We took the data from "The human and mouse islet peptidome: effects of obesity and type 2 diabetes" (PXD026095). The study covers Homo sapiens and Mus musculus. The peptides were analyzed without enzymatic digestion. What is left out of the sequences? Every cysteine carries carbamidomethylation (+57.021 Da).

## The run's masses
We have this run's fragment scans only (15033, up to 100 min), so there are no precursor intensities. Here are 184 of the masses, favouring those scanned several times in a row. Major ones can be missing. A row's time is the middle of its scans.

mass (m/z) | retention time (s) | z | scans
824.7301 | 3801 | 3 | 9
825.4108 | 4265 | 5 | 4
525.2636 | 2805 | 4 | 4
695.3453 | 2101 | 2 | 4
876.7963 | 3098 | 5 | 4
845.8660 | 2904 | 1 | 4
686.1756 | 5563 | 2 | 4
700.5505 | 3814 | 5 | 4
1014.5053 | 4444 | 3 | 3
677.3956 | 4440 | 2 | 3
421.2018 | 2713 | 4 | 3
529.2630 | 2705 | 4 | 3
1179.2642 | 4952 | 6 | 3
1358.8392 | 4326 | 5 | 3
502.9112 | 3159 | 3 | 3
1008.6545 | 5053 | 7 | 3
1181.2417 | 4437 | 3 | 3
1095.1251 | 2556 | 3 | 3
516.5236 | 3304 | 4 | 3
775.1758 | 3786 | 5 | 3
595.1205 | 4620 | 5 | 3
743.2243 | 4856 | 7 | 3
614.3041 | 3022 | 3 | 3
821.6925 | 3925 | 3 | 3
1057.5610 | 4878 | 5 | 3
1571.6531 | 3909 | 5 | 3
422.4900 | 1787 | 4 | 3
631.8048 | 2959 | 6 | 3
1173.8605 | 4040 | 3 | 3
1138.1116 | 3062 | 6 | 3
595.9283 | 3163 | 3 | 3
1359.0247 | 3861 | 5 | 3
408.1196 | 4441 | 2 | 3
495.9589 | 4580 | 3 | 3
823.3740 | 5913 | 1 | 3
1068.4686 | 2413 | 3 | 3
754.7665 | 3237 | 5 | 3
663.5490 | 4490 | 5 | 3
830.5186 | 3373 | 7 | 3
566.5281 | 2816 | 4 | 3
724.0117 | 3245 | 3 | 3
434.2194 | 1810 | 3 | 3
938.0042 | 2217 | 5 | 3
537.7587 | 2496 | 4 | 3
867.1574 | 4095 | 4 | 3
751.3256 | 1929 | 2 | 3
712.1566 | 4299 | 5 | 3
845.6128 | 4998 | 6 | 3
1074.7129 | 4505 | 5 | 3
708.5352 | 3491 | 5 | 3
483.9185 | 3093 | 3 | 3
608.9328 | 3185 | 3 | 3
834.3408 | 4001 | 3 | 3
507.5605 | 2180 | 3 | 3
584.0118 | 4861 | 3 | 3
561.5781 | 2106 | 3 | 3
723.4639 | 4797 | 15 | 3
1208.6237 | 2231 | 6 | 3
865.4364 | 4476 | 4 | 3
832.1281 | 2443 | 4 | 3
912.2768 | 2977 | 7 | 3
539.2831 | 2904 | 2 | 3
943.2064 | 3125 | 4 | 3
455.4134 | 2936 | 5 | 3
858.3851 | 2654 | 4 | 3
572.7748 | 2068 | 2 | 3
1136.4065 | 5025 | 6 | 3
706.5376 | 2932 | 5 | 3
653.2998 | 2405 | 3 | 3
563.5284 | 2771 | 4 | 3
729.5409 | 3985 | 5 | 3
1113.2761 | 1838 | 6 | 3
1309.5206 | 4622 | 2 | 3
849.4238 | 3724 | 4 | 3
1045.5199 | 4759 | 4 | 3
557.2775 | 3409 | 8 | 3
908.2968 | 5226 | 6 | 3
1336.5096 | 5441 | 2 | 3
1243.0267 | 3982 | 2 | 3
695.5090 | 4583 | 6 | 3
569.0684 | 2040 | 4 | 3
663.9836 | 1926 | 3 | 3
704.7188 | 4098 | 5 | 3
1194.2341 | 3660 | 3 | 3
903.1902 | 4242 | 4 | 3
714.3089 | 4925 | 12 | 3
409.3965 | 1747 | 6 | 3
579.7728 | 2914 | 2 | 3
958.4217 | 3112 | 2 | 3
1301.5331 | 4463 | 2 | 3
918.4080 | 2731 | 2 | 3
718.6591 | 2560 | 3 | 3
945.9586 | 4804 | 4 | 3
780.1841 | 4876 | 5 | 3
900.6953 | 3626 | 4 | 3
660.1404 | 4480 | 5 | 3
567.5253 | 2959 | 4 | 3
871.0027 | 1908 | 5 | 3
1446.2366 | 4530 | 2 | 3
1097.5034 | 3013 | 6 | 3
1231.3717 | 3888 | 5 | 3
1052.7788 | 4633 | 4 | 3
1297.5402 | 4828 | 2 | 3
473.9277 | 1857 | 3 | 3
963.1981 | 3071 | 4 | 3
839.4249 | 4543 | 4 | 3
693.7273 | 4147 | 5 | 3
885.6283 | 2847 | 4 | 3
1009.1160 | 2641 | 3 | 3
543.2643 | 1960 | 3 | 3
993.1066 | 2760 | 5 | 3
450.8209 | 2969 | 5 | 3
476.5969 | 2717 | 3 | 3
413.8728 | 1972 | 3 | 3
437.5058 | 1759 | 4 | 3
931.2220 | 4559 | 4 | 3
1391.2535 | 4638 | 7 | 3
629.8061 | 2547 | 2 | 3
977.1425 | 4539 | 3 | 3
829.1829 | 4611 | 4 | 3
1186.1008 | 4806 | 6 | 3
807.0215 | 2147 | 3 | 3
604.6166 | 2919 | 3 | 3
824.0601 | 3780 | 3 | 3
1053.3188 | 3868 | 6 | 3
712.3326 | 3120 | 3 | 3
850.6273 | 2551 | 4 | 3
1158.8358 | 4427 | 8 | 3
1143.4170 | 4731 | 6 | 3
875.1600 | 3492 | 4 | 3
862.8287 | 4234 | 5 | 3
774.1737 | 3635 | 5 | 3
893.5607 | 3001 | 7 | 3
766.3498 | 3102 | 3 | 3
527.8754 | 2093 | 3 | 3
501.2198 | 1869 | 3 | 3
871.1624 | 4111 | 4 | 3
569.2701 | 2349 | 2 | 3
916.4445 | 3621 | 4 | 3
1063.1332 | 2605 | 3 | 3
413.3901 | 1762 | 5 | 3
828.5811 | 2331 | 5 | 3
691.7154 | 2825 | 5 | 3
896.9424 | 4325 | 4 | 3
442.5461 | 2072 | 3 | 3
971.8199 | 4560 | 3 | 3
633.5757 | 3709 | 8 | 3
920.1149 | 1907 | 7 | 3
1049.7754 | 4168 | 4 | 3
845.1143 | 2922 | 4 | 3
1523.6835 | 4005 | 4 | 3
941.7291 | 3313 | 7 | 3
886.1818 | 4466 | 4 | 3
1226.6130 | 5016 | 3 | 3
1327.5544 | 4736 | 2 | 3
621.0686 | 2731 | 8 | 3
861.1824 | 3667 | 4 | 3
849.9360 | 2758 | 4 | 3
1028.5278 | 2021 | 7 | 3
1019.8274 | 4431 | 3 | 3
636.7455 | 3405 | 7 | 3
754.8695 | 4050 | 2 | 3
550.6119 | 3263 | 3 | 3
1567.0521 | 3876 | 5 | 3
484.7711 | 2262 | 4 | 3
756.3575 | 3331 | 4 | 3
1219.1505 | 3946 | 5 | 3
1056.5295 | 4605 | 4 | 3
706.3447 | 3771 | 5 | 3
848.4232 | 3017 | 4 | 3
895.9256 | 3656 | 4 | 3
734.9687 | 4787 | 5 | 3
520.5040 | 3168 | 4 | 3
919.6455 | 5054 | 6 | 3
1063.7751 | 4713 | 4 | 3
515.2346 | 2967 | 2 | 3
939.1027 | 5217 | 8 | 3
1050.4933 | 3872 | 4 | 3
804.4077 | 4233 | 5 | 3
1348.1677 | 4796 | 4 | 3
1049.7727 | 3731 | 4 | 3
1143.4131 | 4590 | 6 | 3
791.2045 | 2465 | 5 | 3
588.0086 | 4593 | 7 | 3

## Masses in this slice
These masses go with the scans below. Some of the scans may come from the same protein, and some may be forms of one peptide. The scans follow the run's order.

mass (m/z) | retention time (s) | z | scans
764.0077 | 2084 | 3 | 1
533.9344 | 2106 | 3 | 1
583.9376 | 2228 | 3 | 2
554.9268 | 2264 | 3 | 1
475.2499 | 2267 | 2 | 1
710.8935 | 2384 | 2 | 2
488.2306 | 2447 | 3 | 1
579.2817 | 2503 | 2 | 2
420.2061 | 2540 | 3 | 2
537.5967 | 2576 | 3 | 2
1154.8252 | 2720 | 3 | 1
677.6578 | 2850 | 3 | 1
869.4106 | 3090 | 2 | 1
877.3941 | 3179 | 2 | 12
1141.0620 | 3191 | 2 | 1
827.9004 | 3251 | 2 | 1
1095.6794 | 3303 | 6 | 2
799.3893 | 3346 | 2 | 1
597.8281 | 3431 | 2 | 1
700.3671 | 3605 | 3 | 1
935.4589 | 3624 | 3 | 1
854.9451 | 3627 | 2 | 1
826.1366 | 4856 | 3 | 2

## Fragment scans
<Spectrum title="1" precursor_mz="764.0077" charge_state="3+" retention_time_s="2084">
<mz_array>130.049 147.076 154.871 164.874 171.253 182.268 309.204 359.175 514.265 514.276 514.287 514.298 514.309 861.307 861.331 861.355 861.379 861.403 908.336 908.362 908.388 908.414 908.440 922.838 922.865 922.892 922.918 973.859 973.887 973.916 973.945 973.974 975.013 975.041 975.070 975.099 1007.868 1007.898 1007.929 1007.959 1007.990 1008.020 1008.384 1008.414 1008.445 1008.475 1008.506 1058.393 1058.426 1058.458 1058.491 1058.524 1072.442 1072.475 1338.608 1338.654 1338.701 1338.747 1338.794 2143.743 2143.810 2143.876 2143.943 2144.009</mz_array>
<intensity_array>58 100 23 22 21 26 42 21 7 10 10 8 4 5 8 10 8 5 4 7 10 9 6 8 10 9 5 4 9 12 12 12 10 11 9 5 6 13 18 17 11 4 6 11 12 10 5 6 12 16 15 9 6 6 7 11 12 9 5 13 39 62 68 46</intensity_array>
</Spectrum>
Peak identities: no ion series assigned
Interpretation: unassigned

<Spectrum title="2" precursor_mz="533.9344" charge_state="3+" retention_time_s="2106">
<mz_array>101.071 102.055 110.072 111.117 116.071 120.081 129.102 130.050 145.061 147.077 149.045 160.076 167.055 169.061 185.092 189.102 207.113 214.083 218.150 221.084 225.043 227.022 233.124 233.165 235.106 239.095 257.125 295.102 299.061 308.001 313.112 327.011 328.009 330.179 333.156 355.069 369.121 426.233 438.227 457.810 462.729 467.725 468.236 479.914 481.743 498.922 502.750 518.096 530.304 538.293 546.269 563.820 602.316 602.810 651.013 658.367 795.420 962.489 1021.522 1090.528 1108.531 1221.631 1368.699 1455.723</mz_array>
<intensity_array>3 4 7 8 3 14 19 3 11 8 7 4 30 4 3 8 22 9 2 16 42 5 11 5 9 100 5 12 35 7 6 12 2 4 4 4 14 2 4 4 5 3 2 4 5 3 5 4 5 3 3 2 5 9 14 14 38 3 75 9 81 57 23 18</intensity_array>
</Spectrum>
Peak identities: {"y(1) +Q": 147.077, "y(4) +RVQ": 530.304, "y(5) +Q": 658.367, "y(6) +H": 795.420, "y(7)++ +E": 462.729, "y(8) +P": 1021.522, "y(9) +S": 1108.531, "y(10) +L": 1221.631, "y(11) +F": 1368.699, "y(12) +S": 1455.723, "b(2) +GS": 145.061, "y(1)-NH3": 130.050, "y(2)-H2O": 257.125, "y(8)-NH3++": 502.750, "y(9)-H2O": 1090.528, "y(9)-NH3++": 546.269, "y(10)-H2O++": 602.316, "y(10)-NH3++": 602.810, "b(3)-H2O": 214.083, "int SP": 185.092, "int SF-CO": 207.113, "int SF": 235.106, "imm Q": 101.071, "imm E": 102.055, "imm H": 110.072, "imm F": 120.081}
Interpretation: GSSFLSPEHQRVQQ - 0.99

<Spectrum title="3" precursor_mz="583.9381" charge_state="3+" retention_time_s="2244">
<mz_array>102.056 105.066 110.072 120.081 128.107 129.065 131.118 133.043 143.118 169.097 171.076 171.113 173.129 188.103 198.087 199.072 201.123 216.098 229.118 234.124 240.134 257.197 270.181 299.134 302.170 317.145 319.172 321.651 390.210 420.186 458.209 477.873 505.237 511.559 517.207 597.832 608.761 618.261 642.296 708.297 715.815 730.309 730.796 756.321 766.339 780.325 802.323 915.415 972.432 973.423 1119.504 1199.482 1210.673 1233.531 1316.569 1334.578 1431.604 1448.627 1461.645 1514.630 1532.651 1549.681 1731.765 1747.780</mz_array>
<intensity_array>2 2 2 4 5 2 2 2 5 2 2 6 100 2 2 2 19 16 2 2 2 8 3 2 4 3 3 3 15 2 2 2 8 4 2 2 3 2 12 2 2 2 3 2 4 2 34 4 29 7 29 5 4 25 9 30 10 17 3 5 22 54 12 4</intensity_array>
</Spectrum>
Peak identities: {"y(3) +GRS": 319.172, "y(4) +A": 390.210, "y(5) +D": 505.237, "y(6) +H": 642.296, "y(6)++": 321.651, "y(7) +C": 802.323, "y(8) +I": 915.415, "y(8)++": 458.209, "y(9) +G": 972.432, "y(10) +F": 1119.504, "y(11) +N": 1233.531, "y(12) +T": 1334.578, "y(13) +N": 1448.627, "y(14) +T": 1549.681, "b(2) +SI": 201.123, "b(3) +T": 302.170, "y(11)-NH3++": 608.761, "y(12)-H2O": 1316.569, "y(13)-H2O++": 715.815, "y(14)-NH3": 1532.651, "y(14)-H2O++": 766.339, "a(2)": 173.129, "int AG": 129.065, "int GI-CO": 143.118, "int GI": 171.113, "int TN-CO": 188.103, "int TN-H2O": 198.087, "int TN": 216.098, "int TNT-H2O": 299.134, "int TNT": 317.145, "int TNFG": 420.186, "imm H": 110.072, "imm F": 120.081, "imm C(cam)": 133.043}
Interpretation: SITNTNFGICHDAGRS - 0.99

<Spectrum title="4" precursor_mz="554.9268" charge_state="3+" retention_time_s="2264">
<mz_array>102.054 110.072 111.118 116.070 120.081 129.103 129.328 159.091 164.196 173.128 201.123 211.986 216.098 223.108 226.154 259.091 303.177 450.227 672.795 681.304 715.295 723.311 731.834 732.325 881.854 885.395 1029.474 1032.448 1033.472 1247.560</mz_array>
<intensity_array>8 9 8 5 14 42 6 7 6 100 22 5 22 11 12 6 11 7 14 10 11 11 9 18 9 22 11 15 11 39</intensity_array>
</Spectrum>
Relative to scan 3, this peptide measures about 87.03 Da lighter. The peaks in common include that scan's b(2). Shifted by that mass: scan 3's y(4) to 303.177 (y(3) here), y(7) to 715.295 (y(6) here), y(9) to 885.395 (y(8) here), y(12) to 1247.560 (y(11) here).
Peak identities: {"y(3) +AGR": 303.177, "y(6) +CHD": 715.295, "y(8) +GI": 885.395, "y(11) +TNF": 1247.560, "y(12)++ +N": 681.304, "y(13)++ +T": 731.834, "b(2) +SI": 201.123, "y(12)-NH3++": 672.795, "y(13)-NH3++": 723.311, "a(2)": 173.128, "int TN": 216.098, "imm H": 110.072, "imm F": 120.081}
Interpretation: SITNTNFGICHDAGR - 0.99

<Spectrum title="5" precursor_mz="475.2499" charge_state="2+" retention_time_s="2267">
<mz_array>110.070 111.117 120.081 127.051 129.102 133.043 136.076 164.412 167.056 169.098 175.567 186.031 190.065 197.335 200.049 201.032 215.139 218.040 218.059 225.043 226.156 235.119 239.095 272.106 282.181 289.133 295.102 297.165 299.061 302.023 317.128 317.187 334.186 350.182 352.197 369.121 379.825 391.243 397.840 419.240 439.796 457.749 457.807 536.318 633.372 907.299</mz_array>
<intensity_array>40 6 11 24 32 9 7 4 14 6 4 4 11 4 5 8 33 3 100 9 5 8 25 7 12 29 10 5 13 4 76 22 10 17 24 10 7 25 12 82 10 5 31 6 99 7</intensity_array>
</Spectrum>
Peak identities: {"y(2) +PV": 215.139, "y(3) +H": 352.197, "y(5) +AI": 536.318, "y(6) +P": 633.372, "y(6)++": 317.187, "b(2) +CG": 218.059, "b(3) +V": 317.128, "y(3)-H2O": 334.186, "b(2)-H2O": 200.049, "a(1)": 133.043, "a(2)": 190.065, "a(3)": 289.133, "int PA": 169.098, "int HP": 235.119, "int PAI": 282.181, "int PAIH": 419.240, "imm H": 110.070}
Interpretation: CGVPAIHPV - 0.85

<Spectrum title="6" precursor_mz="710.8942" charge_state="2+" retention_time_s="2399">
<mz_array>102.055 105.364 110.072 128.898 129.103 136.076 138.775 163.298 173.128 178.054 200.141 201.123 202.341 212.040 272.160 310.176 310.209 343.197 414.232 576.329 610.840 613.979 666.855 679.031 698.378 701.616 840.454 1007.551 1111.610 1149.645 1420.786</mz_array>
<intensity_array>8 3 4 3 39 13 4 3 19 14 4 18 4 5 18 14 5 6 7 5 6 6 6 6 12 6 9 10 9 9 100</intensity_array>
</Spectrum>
Peak identities: {"y(2) +KY": 310.176, "y(9)": 1007.551, "y(12)++ +AAA": 610.840, "b(2) +SL": 201.123, "b(3) +A": 272.160, "b(4) +A": 343.197, "b(5) +A": 414.232, "b(12)": 1111.610, "a(2)": 173.128, "p": 1420.786, "imm E": 102.055, "imm Y": 136.076}
Interpretation: SLAAAAGKQELAKY - 0.90

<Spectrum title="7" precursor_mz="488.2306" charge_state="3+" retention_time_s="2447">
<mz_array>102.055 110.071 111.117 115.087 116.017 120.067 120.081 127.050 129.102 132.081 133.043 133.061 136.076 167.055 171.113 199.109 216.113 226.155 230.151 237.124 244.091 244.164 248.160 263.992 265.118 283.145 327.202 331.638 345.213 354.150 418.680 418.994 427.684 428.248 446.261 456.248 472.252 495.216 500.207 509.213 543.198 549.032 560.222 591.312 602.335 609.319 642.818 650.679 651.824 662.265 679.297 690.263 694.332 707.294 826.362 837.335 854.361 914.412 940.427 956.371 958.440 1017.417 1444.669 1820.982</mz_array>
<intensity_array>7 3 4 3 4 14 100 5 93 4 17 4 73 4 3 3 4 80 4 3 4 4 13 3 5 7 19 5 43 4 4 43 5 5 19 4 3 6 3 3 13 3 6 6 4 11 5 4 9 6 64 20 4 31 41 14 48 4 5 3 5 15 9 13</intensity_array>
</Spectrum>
Peak identities: {"y(1) +T": 120.067, "y(2) +K": 248.160, "y(3) +P": 345.213, "y(4) +T": 446.261, "y(5) +Y": 609.319, "y(11)++": 651.824, "b(5)": 560.222, "b(6) +F": 707.294, "b(6)++": 354.150, "b(7) +F": 854.361, "b(7)++": 427.684, "b(8) +Y": 1017.417, "b(8)++": 509.213, "y(1)-H2O": 102.055, "y(2)-H2O": 230.151, "y(3)-H2O": 327.202, "y(4)-H2O": 428.248, "y(5)-H2O": 591.312, "y(11)-H2O++": 642.818, "b(5)-NH3": 543.198, "b(6)-NH3": 690.263, "b(7)-NH3": 837.335, "b(7)-H2O++": 418.680, "b(8)-H2O++": 500.207, "a(1)": 133.043, "a(6)": 679.297, "a(7)": 826.362, "int TP-CO": 171.113, "int TP": 199.109, "int PK": 226.155, "int YT-CO": 237.124, "int YT": 265.118, "imm F": 120.081, "imm Y": 136.076}
Interpretation: CGERGFFYTPKT - 0.99

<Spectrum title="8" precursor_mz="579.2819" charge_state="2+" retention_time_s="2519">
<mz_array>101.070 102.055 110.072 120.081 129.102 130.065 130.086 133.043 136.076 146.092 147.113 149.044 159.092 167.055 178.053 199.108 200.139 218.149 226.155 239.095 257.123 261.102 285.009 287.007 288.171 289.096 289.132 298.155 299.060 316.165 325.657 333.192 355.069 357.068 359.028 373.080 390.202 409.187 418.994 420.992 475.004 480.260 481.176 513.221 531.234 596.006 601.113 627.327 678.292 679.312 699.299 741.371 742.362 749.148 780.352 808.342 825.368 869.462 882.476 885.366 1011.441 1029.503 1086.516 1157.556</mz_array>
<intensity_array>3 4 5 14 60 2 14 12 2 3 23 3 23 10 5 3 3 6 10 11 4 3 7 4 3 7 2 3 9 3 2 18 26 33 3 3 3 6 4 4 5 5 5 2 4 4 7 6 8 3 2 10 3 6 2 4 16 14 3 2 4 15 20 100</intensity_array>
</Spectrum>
Peak identities: {"y(1) +K": 147.113, "y(2) +W": 333.192, "y(3) +F": 480.260, "y(4) +F": 627.327, "y(5) +N": 741.371, "y(6) +K": 869.462, "y(7) +C": 1029.503, "y(8) +G": 1086.516, "b(3) +AGC": 289.096, "b(5) +KN": 531.234, "b(6) +F": 678.292, "b(7) +F": 825.368, "b(8) +W": 1011.441, "y(1)-H2O": 129.102, "y(1)-NH3": 130.086, "y(2)-NH3": 316.165, "b(5)-H2O": 513.221, "b(7)-NH3": 808.342, "a(2)": 101.070, "a(3)": 261.102, "p": 1157.556, "int NFF": 409.187, "imm F": 120.081, "imm C(cam)": 133.043, "imm W": 159.092}
Interpretation: AGCKNFFWK - 0.99

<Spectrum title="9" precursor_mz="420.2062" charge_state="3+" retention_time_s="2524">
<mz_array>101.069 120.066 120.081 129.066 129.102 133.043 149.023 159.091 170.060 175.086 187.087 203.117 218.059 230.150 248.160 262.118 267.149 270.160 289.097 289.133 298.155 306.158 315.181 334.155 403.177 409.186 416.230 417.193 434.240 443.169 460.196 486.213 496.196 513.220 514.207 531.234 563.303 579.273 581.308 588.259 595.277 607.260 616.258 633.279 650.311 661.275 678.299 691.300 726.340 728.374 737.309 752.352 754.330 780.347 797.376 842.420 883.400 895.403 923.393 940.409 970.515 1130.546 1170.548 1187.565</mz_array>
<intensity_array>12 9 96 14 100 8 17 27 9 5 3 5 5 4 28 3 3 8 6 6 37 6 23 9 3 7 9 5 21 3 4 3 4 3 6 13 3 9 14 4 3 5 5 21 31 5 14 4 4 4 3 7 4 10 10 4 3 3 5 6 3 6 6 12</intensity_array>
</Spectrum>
Against scan 8, the neutral mass is about 101.05 Da heavier. Shared peaks include scan 8's b(3), b(5) and b(6). Shifted by that mass: that scan's y(1) to 248.160 (y(2) here), y(2) to 434.240 (y(3) here), y(3) to 581.308 (y(4) here), y(4) to 728.374 (y(5) here), y(5) to 842.420 (y(6) here).
Peak identities: {"y(1) +T": 120.066, "y(2) +K": 248.160, "y(3) +W": 434.240, "y(4) +F": 581.308, "y(5) +F": 728.374, "y(6) +N": 842.420, "y(7) +K": 970.515, "y(8) +C": 1130.546, "y(9) +G": 1187.565, "b(2) +AG": 129.066, "b(3) +C": 289.097, "b(4) +K": 417.193, "b(5) +N": 531.234, "b(6) +F": 678.299, "y(2)-H2O": 230.150, "y(3)-H2O": 416.230, "y(4)-H2O": 563.303, "y(9)-NH3": 1170.548, "b(5)-H2O": 513.220, "b(5)-NH3": 514.207, "b(6)-NH3": 661.275, "a(2)": 101.069, "a(6)": 650.311, "int GC": 218.059, "int NF": 262.118, "int CK": 289.133, "int FW-CO": 306.158, "int WK": 315.181, "int FW": 334.155, "int CKN": 403.177, "int NFF": 409.186, "int GCKN": 460.196, "imm F": 120.081, "imm C(cam)": 133.043, "imm W": 159.091}
Interpretation: AGCKNFFWKT - 0.99

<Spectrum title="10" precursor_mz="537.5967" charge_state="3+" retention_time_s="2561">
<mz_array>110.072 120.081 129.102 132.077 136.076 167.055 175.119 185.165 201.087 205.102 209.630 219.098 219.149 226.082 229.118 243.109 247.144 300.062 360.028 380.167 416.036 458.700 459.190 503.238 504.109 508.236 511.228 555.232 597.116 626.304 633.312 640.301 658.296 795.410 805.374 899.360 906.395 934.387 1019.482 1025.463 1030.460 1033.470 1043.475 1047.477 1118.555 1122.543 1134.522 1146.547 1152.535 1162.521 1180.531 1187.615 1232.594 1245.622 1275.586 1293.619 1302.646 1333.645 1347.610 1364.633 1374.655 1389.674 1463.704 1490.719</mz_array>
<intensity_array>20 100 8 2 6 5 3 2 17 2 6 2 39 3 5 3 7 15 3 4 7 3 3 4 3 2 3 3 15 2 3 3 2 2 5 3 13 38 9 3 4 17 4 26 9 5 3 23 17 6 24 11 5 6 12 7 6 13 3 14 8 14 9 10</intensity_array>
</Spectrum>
Peak identities: {"y(2) +EA": 219.098, "y(10)": 1122.543, "y(12) +NQ": 1364.633, "y(13) +V": 1463.704, "b(2) +FV": 247.144, "b(5) +NQH": 626.304, "b(9)": 1043.475, "b(10) +H": 1180.531, "b(11) +L": 1293.619, "y(2)-H2O": 201.087, "y(11)-H2O": 1232.594, "y(12)-NH3": 1347.610, "b(9)-H2O": 1025.463, "b(10)-H2O": 1162.521, "a(2)": 219.149, "a(10)": 1152.535, "int VE": 229.118, "int NQ": 243.109, "int NQH": 380.167, "imm H": 110.072, "imm F": 120.081}
Interpretation: FVNQHLCGSHLVEA - 0.99

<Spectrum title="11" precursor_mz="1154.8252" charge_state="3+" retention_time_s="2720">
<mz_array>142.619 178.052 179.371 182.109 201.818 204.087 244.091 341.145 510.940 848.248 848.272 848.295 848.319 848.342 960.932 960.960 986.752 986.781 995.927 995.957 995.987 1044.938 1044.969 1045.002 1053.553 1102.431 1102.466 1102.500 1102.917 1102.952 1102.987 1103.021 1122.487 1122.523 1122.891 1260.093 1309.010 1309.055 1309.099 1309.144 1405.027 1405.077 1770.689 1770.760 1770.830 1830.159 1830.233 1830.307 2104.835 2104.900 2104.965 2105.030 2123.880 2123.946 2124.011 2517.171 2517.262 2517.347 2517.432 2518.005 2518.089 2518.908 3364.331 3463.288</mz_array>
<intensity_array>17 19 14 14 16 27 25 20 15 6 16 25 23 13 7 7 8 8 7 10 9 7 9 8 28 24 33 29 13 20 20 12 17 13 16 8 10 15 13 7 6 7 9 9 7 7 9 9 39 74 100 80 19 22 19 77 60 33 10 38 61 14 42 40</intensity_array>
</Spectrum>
Peak identities: no ion series assigned
Interpretation: unidentified

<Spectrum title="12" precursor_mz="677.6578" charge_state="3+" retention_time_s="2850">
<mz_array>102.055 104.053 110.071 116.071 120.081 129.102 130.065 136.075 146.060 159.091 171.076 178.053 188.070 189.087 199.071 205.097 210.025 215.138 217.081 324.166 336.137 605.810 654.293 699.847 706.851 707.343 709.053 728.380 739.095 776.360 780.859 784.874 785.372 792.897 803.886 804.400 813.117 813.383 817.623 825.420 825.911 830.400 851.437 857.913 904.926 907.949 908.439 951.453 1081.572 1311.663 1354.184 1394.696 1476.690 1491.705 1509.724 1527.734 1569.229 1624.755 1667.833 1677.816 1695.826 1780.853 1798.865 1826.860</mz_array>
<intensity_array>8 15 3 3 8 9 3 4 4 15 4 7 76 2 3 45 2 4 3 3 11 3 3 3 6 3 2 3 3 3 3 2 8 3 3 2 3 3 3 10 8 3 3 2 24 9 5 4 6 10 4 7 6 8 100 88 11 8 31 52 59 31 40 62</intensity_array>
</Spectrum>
Peak identities: {"y(1) +W": 205.097, "y(2) +M": 336.137, "y(13)++": 792.897, "y(15)++ +TE": 907.949, "y(16)++ +S": 951.453, "b(2) +ES": 217.081, "b(12)++": 706.851, "b(13) +D": 1527.734, "b(15) +PA": 1695.826, "b(16) +M": 1826.860, "b(2)-H2O": 199.071, "b(12)-H2O": 1394.696, "b(13)-H2O": 1509.724, "b(14)-H2O++": 803.886, "b(15)-H2O": 1677.816, "b(16)-H2O++": 904.926, "a(1)": 102.055, "a(2)": 189.087, "a(15)": 1667.833, "a(16)": 1798.865, "imm M": 104.053, "imm W": 159.091}
Interpretation: ESTENVPRTRLEDPAMW - 0.90

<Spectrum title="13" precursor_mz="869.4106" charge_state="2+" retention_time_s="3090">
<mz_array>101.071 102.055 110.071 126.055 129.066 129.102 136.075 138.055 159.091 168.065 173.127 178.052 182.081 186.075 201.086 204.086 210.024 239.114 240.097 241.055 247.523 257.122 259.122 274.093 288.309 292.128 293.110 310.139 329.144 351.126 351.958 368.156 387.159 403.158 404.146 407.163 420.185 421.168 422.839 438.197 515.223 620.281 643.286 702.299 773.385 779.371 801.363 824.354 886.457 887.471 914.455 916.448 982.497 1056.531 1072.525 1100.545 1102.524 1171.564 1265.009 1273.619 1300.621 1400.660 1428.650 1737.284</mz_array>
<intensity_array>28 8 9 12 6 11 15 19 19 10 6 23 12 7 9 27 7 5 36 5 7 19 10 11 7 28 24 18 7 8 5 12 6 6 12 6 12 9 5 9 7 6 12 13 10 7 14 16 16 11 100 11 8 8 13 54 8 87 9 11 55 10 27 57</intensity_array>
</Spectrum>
Peak identities: {"y(1) +Y": 182.081, "y(2) +Q": 310.139, "y(3) +Q": 438.197, "y(6) +WAE": 824.354, "b(6)": 702.299, "b(7) +V": 801.363, "b(8) +I": 914.455, "b(9) +W": 1100.545, "b(10) +A": 1171.564, "b(11) +E": 1300.621, "b(12) +Q": 1428.650, "y(2)-H2O": 292.128, "y(2)-NH3": 293.110, "y(3)-H2O": 420.185, "y(3)-NH3": 421.168, "a(2)": 173.127, "a(8)": 886.457, "int AE": 201.086, "int QQ": 257.122, "int AEQ": 329.144, "int DDR": 387.159, "int WAEQ": 515.223, "imm Q": 101.071, "imm E": 102.055, "imm Y": 136.075, "imm W": 159.091}
Interpretation: LSDDDRVIWAEQQY - 0.99

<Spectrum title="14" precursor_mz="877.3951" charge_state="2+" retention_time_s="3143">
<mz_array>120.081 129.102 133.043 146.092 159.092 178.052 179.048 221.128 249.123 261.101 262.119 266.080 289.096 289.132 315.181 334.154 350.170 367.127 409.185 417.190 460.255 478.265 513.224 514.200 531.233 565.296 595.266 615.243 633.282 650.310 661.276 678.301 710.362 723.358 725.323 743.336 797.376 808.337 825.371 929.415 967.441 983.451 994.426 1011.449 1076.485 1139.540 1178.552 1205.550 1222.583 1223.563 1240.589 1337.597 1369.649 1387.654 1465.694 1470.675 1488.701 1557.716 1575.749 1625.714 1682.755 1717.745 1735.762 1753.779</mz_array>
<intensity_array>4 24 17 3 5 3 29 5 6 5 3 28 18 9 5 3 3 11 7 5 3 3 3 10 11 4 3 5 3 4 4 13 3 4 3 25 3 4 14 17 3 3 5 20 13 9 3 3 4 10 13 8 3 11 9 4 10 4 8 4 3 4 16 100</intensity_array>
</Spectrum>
Against scan 9, this peptide measures about 495.18 Da heavier. Shared peaks include scan 9's b(3), b(4), b(5) and b(6). Shifted by that mass: that scan's y(1) to 615.243 (y(5) here), y(2) to 743.336 (y(6) here), y(3) to 929.415 (y(7) here), y(4) to 1076.485 (y(8) here), y(5) to 1223.563 (y(9) here).
Peak identities: {"y(1) +C": 179.048, "y(2) +S": 266.080, "y(3) +T": 367.127, "y(4) +F": 514.200, "y(5) +T": 615.243, "y(6) +K": 743.336, "y(7) +W": 929.415, "y(8) +F": 1076.485, "y(9) +F": 1223.563, "y(10) +N": 1337.597, "y(11) +K": 1465.694, "y(12) +C": 1625.714, "y(13) +G": 1682.755, "b(3) +AGC": 289.096, "b(4) +K": 417.190, "b(5) +N": 531.233, "b(6) +F": 678.301, "b(7) +F": 825.371, "b(8) +W": 1011.449, "b(9) +K": 1139.540, "b(10) +T": 1240.589, "b(11) +F": 1387.654, "b(12) +T": 1488.701, "b(13) +S": 1575.749, "y(6)-H2O": 725.323, "y(9)-H2O": 1205.550, "b(5)-H2O": 513.224, "b(6)-NH3": 661.276, "b(7)-NH3": 808.337, "b(8)-NH3": 994.426, "b(10)-H2O": 1222.583, "b(11)-H2O": 1369.649, "b(13)-H2O": 1557.716, "a(3)": 261.101, "a(6)": 650.310, "a(7)": 797.376, "a(8)": 983.451, "p": 1753.779, "int TF-CO": 221.128, "int TF": 249.123, "int NF": 262.119, "int CK": 289.132, "int WK": 315.181, "int FW": 334.154, "int TFT": 350.170, "int NFF": 409.185, "int KTFT": 478.265, "int NFFW": 595.266, "imm F": 120.081, "imm C(cam)": 133.043, "imm W": 159.092}
Interpretation: AGCKNFFWKTFTSC - 0.99

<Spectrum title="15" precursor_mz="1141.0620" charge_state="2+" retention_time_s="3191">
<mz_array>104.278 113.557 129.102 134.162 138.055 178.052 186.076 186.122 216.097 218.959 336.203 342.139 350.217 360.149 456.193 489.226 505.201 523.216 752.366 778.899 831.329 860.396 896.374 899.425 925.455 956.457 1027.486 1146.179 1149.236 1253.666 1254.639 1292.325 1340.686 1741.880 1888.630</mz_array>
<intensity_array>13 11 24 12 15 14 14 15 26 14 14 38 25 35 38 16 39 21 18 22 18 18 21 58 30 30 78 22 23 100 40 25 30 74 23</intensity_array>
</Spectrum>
Peak identities: {"y(12)": 1254.639, "b(3) +LVH": 350.217, "b(7)": 752.366, "b(8) +F": 899.425, "b(9) +G": 956.457, "b(10) +A": 1027.486, "b(12) +IL": 1253.666, "b(13) +S": 1340.686, "b(17)": 1741.880, "y(5)-NH3": 523.216, "int TN": 216.097, "int GSNT": 360.149}
Interpretation: LVHSSNNFGAILSSTNVGSNTY-[Amidated] - 0.90

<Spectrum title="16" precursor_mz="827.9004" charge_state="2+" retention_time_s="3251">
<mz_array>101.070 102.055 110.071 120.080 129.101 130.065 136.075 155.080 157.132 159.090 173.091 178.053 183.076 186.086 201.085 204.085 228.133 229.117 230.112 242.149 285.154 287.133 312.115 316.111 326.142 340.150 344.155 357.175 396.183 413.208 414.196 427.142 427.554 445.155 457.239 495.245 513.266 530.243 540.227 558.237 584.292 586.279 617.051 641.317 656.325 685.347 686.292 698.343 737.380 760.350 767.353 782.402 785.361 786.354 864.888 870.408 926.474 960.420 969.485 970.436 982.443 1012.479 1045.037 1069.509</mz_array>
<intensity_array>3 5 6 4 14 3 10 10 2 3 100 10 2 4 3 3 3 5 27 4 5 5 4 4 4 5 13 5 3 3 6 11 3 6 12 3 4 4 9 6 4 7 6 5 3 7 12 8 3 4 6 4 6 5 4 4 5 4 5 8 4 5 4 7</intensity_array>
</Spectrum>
Peak identities: {"y(2) +PG": 173.091, "y(3) +G": 230.112, "y(4) +G": 287.133, "y(5) +G": 344.155, "y(6) +L": 457.239, "y(7) +E": 586.279, "y(8) +V": 685.347, "y(11) +VGQ": 969.485, "b(2) +EA": 201.085, "b(4) +ED": 445.155, "b(5) +L": 558.237, "b(6) +Q": 686.292, "b(7) +V": 785.361, "b(9) +GQ": 970.436, "b(10) +V": 1069.509, "y(2)-H2O": 155.080, "b(2)-H2O": 183.076, "b(3)-H2O": 312.115, "b(4)-H2O": 427.142, "b(5)-H2O": 540.227, "b(7)-H2O": 767.353, "a(1)": 102.055, "a(5)": 530.243, "int GQ": 186.086, "int QV": 228.133, "int DL": 229.117, "int LQ": 242.149, "int QVG": 285.154, "int AED": 316.111, "int DLQ": 357.175, "int QVGQ": 413.208, "int GQVE": 414.196, "imm Q": 101.070}
Interpretation: EAEDLQVGQVELGGGPG - 0.99

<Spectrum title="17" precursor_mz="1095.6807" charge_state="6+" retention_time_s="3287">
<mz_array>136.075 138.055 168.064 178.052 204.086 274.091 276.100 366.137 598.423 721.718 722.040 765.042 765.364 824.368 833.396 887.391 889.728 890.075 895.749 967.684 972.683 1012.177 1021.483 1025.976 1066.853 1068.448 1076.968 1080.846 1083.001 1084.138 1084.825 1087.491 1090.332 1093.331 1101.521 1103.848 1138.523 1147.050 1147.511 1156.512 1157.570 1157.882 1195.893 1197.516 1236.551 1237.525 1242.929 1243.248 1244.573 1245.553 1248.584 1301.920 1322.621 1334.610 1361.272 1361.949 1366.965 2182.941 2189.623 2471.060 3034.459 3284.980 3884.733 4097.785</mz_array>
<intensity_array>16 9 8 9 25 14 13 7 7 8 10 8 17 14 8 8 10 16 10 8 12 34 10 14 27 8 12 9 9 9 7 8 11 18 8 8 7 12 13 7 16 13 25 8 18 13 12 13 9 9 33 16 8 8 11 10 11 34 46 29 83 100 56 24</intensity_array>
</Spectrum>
Peak identities: no ion series assigned
Interpretation: unassigned

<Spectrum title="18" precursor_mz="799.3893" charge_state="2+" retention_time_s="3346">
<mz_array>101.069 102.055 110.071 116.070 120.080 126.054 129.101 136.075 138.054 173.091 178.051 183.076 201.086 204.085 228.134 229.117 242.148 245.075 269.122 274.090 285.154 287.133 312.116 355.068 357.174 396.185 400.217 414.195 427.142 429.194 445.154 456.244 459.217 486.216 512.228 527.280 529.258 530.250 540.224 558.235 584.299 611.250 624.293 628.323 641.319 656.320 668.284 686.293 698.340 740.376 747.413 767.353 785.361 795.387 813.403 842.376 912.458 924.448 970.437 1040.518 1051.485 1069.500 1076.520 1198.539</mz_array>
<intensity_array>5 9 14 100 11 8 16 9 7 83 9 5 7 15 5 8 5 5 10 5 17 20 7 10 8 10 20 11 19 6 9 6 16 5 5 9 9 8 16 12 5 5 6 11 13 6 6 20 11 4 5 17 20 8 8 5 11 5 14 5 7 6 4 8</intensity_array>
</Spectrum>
Relative to scan 16, the neutral mass is about 57.02 Da lighter. Recurring here: scan 16's b(2), b(4), b(5), b(6), b(7), b(9) and b(10). Shifted by that mass: scan 16's y(2) to 116.070 (y(1) here), y(3) to 173.091 (y(2) here), y(5) to 287.133 (y(4) here), y(6) to 400.217 (y(5) here), y(7) to 529.258 (y(6) here).
Peak identities: {"y(1) +P": 116.070, "y(2) +G": 173.091, "y(4) +GG": 287.133, "y(5) +L": 400.217, "y(6) +E": 529.258, "y(7) +V": 628.323, "y(9) +GQ": 813.403, "y(10) +V": 912.458, "y(11) +Q": 1040.518, "b(2) +EA": 201.086, "b(4) +ED": 445.154, "b(5) +L": 558.235, "b(6) +Q": 686.293, "b(7) +V": 785.361, "b(8) +G": 842.376, "b(9) +Q": 970.437, "b(10) +V": 1069.500, "b(11) +E": 1198.539, "y(4)-H2O": 269.122, "y(9)-H2O": 795.387, "b(2)-H2O": 183.076, "b(3)-H2O": 312.116, "b(4)-H2O": 427.142, "b(5)-H2O": 540.224, "b(6)-H2O": 668.284, "b(7)-H2O": 767.353, "b(10)-H2O": 1051.485, "a(1)": 102.055, "int QV": 228.134, "int DL": 229.117, "int LQ": 242.148, "int ED": 245.075, "int QVG": 285.154, "int DLQ": 357.174, "int GQVE": 414.195, "int AEDL": 429.194, "int DLQV": 456.244, "int EDLQ": 486.216, "imm Q": 101.069}
Interpretation: EAEDLQVGQVELGGGP - 0.99

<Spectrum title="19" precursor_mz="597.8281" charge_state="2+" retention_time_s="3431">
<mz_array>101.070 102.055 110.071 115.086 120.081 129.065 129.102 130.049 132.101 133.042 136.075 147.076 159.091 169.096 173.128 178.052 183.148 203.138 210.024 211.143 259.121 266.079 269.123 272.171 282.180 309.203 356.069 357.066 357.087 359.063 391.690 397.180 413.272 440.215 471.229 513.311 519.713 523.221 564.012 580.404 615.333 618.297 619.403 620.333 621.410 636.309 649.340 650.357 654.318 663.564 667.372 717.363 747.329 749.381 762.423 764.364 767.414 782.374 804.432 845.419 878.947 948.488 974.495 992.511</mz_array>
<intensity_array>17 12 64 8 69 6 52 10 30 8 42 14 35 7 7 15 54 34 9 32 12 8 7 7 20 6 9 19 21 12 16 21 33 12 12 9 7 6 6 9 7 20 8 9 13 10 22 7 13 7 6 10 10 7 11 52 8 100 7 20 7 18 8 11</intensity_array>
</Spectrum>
Peak identities: {"y(1) +L": 132.101, "y(2) +A": 203.138, "y(4) +PL": 413.272, "b(4)": 269.123, "b(6) +GA": 397.180, "b(9) +GSL": 654.318, "b(10) +Q": 782.374, "b(12) +PL": 992.511, "b(8)-H2O": 523.221, "b(9)-H2O": 636.309, "b(10)-H2O": 764.364, "b(12)-H2O": 974.495, "int PLA": 282.180, "imm Q": 101.070}
Interpretation: GGGPGAGSLQPLAL - 0.90

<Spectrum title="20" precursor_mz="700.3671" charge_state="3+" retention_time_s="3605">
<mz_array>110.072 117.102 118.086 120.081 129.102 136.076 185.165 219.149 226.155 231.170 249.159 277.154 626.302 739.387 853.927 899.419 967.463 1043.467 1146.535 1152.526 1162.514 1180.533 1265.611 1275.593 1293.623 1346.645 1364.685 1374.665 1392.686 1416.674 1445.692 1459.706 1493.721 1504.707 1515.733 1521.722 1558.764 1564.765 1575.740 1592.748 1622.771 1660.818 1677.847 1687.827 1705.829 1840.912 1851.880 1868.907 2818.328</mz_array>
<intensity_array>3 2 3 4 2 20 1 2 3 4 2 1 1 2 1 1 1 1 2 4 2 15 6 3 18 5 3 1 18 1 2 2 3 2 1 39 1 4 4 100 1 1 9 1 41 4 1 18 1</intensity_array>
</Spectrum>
Relative to scan 10, the neutral mass is about 488.31 Da heavier. The peaks in common include scan 10's b(5), b(9), b(10) and b(11).
Peak identities: {"y(1) +V": 118.086, "y(2) +L": 231.170, "b(5)": 626.302, "b(6) +L": 739.387, "b(7) +C": 899.419, "b(9) +GS": 1043.467, "b(10) +H": 1180.533, "b(11) +L": 1293.623, "b(12) +V": 1392.686, "b(13) +E": 1521.722, "b(14) +A": 1592.748, "b(15) +L": 1705.829, "b(16) +Y": 1868.907, "b(10)-H2O": 1162.514, "b(11)-H2O": 1275.593, "b(12)-H2O": 1374.665, "b(13)-NH3": 1504.707, "b(14)-NH3": 1575.740, "b(15)-H2O": 1687.827, "b(16)-NH3": 1851.880, "a(2)": 219.149, "a(11)": 1265.611, "a(12)": 1364.685, "a(13)": 1493.721, "a(14)": 1564.765, "a(15)": 1677.847, "a(16)": 1840.912, "int LY-CO": 249.159, "int LY": 277.154, "imm H": 110.072, "imm F": 120.081, "imm Y": 136.076}
Interpretation: FVNQHLCGSHLVEALYLV - 0.90

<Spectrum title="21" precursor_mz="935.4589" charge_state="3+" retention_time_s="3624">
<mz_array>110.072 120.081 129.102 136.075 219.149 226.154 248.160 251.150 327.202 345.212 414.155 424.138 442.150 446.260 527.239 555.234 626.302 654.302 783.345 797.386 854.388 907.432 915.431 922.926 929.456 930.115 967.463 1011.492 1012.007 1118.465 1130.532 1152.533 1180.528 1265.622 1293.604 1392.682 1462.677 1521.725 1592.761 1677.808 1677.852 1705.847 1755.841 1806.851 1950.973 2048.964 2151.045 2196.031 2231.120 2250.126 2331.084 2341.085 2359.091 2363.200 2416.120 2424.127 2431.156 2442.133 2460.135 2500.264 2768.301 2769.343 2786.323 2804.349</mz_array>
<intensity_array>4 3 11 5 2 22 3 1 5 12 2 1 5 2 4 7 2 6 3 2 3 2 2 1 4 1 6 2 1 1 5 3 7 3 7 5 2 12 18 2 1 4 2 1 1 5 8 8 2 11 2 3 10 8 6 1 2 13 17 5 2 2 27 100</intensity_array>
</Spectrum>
Relative to scan 7, the neutral mass is about 1341.68 Da heavier. The peaks in common include that scan's y(2), y(3) and y(4). Moved by the same mass: scan 7's b(6) to 2048.964 (b(18) here), b(7) to 2196.031 (b(19) here), b(8) to 2359.091 (b(20) here), y(5) to 1950.973 (y(16) here).
Peak identities: {"y(2) +KT": 248.160, "y(3) +P": 345.212, "y(4) +T": 446.260, "y(12)": 1462.677, "y(16)": 1950.973, "y(18) +EA": 2151.045, "y(19) +V": 2250.126, "y(20) +L": 2363.200, "y(21) +H": 2500.264, "b(4)": 442.150, "b(5) +L": 555.234, "b(6) +V": 654.302, "b(7) +E": 783.345, "b(8) +A": 854.388, "b(9) +L": 967.463, "b(10) +Y": 1130.532, "b(18)": 2048.964, "b(19) +F": 2196.031, "b(20) +Y": 2359.091, "b(21) +T": 2460.135, "y(3)-H2O": 327.202, "b(4)-H2O": 424.138, "b(20)-H2O": 2341.085, "b(21)-H2O": 2442.133, "a(4)": 414.155, "a(5)": 527.239, "p-H2O+++": 929.456, "p": 2804.349, "imm H": 110.072, "imm F": 120.081, "imm Y": 136.075}
Interpretation: CGSHLVEALYLVCGERGFFYTPKT - 0.99

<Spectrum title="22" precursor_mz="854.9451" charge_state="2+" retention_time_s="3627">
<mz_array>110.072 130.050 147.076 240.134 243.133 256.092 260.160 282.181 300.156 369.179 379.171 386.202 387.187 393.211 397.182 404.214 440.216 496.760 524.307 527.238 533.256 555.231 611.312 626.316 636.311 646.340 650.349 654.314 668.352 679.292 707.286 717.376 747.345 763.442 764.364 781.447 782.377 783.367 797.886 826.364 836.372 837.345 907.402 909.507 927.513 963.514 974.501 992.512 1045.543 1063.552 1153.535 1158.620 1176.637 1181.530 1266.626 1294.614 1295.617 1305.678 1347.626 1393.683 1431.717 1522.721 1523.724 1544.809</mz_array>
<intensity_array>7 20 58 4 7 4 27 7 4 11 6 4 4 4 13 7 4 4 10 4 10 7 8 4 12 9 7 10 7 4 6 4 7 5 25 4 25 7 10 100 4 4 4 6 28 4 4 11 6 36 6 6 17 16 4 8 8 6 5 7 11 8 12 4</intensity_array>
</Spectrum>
Against scan 19, the neutral mass is about 514.23 Da heavier. Shared peaks include that scan's b(6), b(9), b(10) and b(12). Shifted by that mass: that scan's y(1) to 646.340 (y(6) here), y(2) to 717.376 (y(7) here), y(4) to 927.513 (y(9) here).
Peak identities: {"y(1) +Q": 147.076, "y(2) +L": 260.160, "y(4) +GS": 404.214, "y(5) +E": 533.256, "y(6) +L": 646.340, "y(7) +A": 717.376, "y(9) +PL": 927.513, "b(6)": 397.182, "b(9) +GSL": 654.314, "b(10) +Q": 782.377, "b(12) +PL": 992.512, "b(13) +A": 1063.552, "b(14) +L": 1176.637, "b(15) +E": 1305.678, "y(1)-NH3": 130.050, "y(2)-NH3": 243.133, "y(4)-H2O": 386.202, "y(4)-NH3": 387.187, "y(9)-H2O": 909.507, "b(6)-H2O": 379.171, "b(9)-H2O": 636.311, "b(10)-H2O": 764.364, "b(12)-H2O": 974.501, "b(13)-H2O": 1045.543, "b(14)-H2O": 1158.620, "b(17)-H2O": 1431.717, "b(18)-H2O": 1544.809, "int PLA": 282.181, "int LEG": 300.156, "int PLALE": 524.307}
Interpretation: GGGPGAGSLQPLALEGSLQ - 0.99

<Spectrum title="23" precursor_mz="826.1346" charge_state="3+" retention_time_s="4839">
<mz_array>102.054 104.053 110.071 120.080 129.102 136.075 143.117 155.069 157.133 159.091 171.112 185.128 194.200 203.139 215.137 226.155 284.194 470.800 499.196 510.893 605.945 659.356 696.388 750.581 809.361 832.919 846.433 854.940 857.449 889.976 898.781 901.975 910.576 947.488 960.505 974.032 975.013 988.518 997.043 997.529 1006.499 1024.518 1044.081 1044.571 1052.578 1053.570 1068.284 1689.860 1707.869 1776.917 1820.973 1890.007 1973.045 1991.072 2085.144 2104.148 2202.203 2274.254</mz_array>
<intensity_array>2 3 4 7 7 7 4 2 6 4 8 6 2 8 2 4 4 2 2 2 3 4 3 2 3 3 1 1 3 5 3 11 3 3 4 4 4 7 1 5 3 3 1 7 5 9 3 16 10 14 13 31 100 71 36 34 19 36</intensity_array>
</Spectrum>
Peak identities: {"y(2) +LA": 203.139, "b(2) +AV": 171.112, "b(3) +L": 284.194, "b(17)": 1776.917, "b(18) +L": 1890.007, "b(19) +T": 1991.072, "b(20) +L": 2104.148, "b(20)++": 1052.578, "b(22) +VA": 2274.254, "y(2)-H2O": 185.128, "b(10)-H2O": 988.518, "b(19)-H2O": 1973.045, "b(20)-NH3++": 1044.081, "a(2)": 143.117, "int LT": 215.137, "imm M": 104.053, "imm H": 110.071}
Interpretation: AVLPQTAHSTSPMRSVLLTLVALA - 0.90

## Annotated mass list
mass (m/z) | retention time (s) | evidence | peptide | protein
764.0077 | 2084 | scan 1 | unlabelled | -
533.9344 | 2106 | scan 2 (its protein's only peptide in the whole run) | GSSFLSPEHQRVQQ | GHRL (rests on one peptide)
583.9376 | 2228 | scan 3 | SITNTNFGICHDAGRS | CLPS
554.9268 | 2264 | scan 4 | SITNTNFGICHDAGR | CLPS
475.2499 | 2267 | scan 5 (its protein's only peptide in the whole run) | CGVPAIHPV | CTRB2 (or a close relative) (rests on one peptide)
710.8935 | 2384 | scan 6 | SLAAAAGKQELAKY | SST
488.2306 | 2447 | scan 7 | CGERGFFYTPKT | INS (or a close relative)
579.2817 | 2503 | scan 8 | AGCKNFFWK | SST
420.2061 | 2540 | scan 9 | AGCKNFFWKT | SST
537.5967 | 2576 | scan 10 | FVNQHLCGSHLVEA | INS (or a close relative)
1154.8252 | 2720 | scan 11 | unlabelled | -
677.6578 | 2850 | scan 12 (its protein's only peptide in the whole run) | ESTENVPRTRLEDPAMW | NPY (rests on one peptide)
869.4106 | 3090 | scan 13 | LSDDDRVIWAEQQY | PCSK1
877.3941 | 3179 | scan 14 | AGCKNFFWKTFTSC | SST
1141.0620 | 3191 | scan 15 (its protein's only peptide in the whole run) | LVHSSNNFGAILSSTNVGSNTY-[Amidated] | IAPP (rests on one peptide)
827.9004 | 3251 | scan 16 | EAEDLQVGQVELGGGPG | INS
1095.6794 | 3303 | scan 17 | unlabelled | -
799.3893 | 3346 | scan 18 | EAEDLQVGQVELGGGP | INS
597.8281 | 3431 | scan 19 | GGGPGAGSLQPLAL | INS
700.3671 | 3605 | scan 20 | FVNQHLCGSHLVEALYLV | INS (or a close relative)
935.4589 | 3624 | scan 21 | CGSHLVEALYLVCGERGFFYTPKT | INS (or a close relative)
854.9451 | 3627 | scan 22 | GGGPGAGSLQPLALEGSLQ | INS
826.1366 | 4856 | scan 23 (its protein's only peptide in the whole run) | AVLPQTAHSTSPMRSVLLTLVALA | PTPRN (rests on one peptide)

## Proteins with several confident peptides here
- Scans 3 and 4: 2 peptides of Colipase (CLPS, P04118, Homo sapiens). These scans cover residues 95-110 of its 112 residues.
- Scans 6, 8, 9 and 14: 4 peptides of Somatostatin (SST, P61278, Homo sapiens). These scans cover residues 38-51 and 103-116 of its 116 residues.
- Scans 7, 10, 16, 18, 19, 20, 21 and 22: 8 peptides of Insulin (INS, P01308, Homo sapiens). These scans cover residues 25-54 and 57-87 of its 110 residues. 4 of the peptides could also come from a close relative.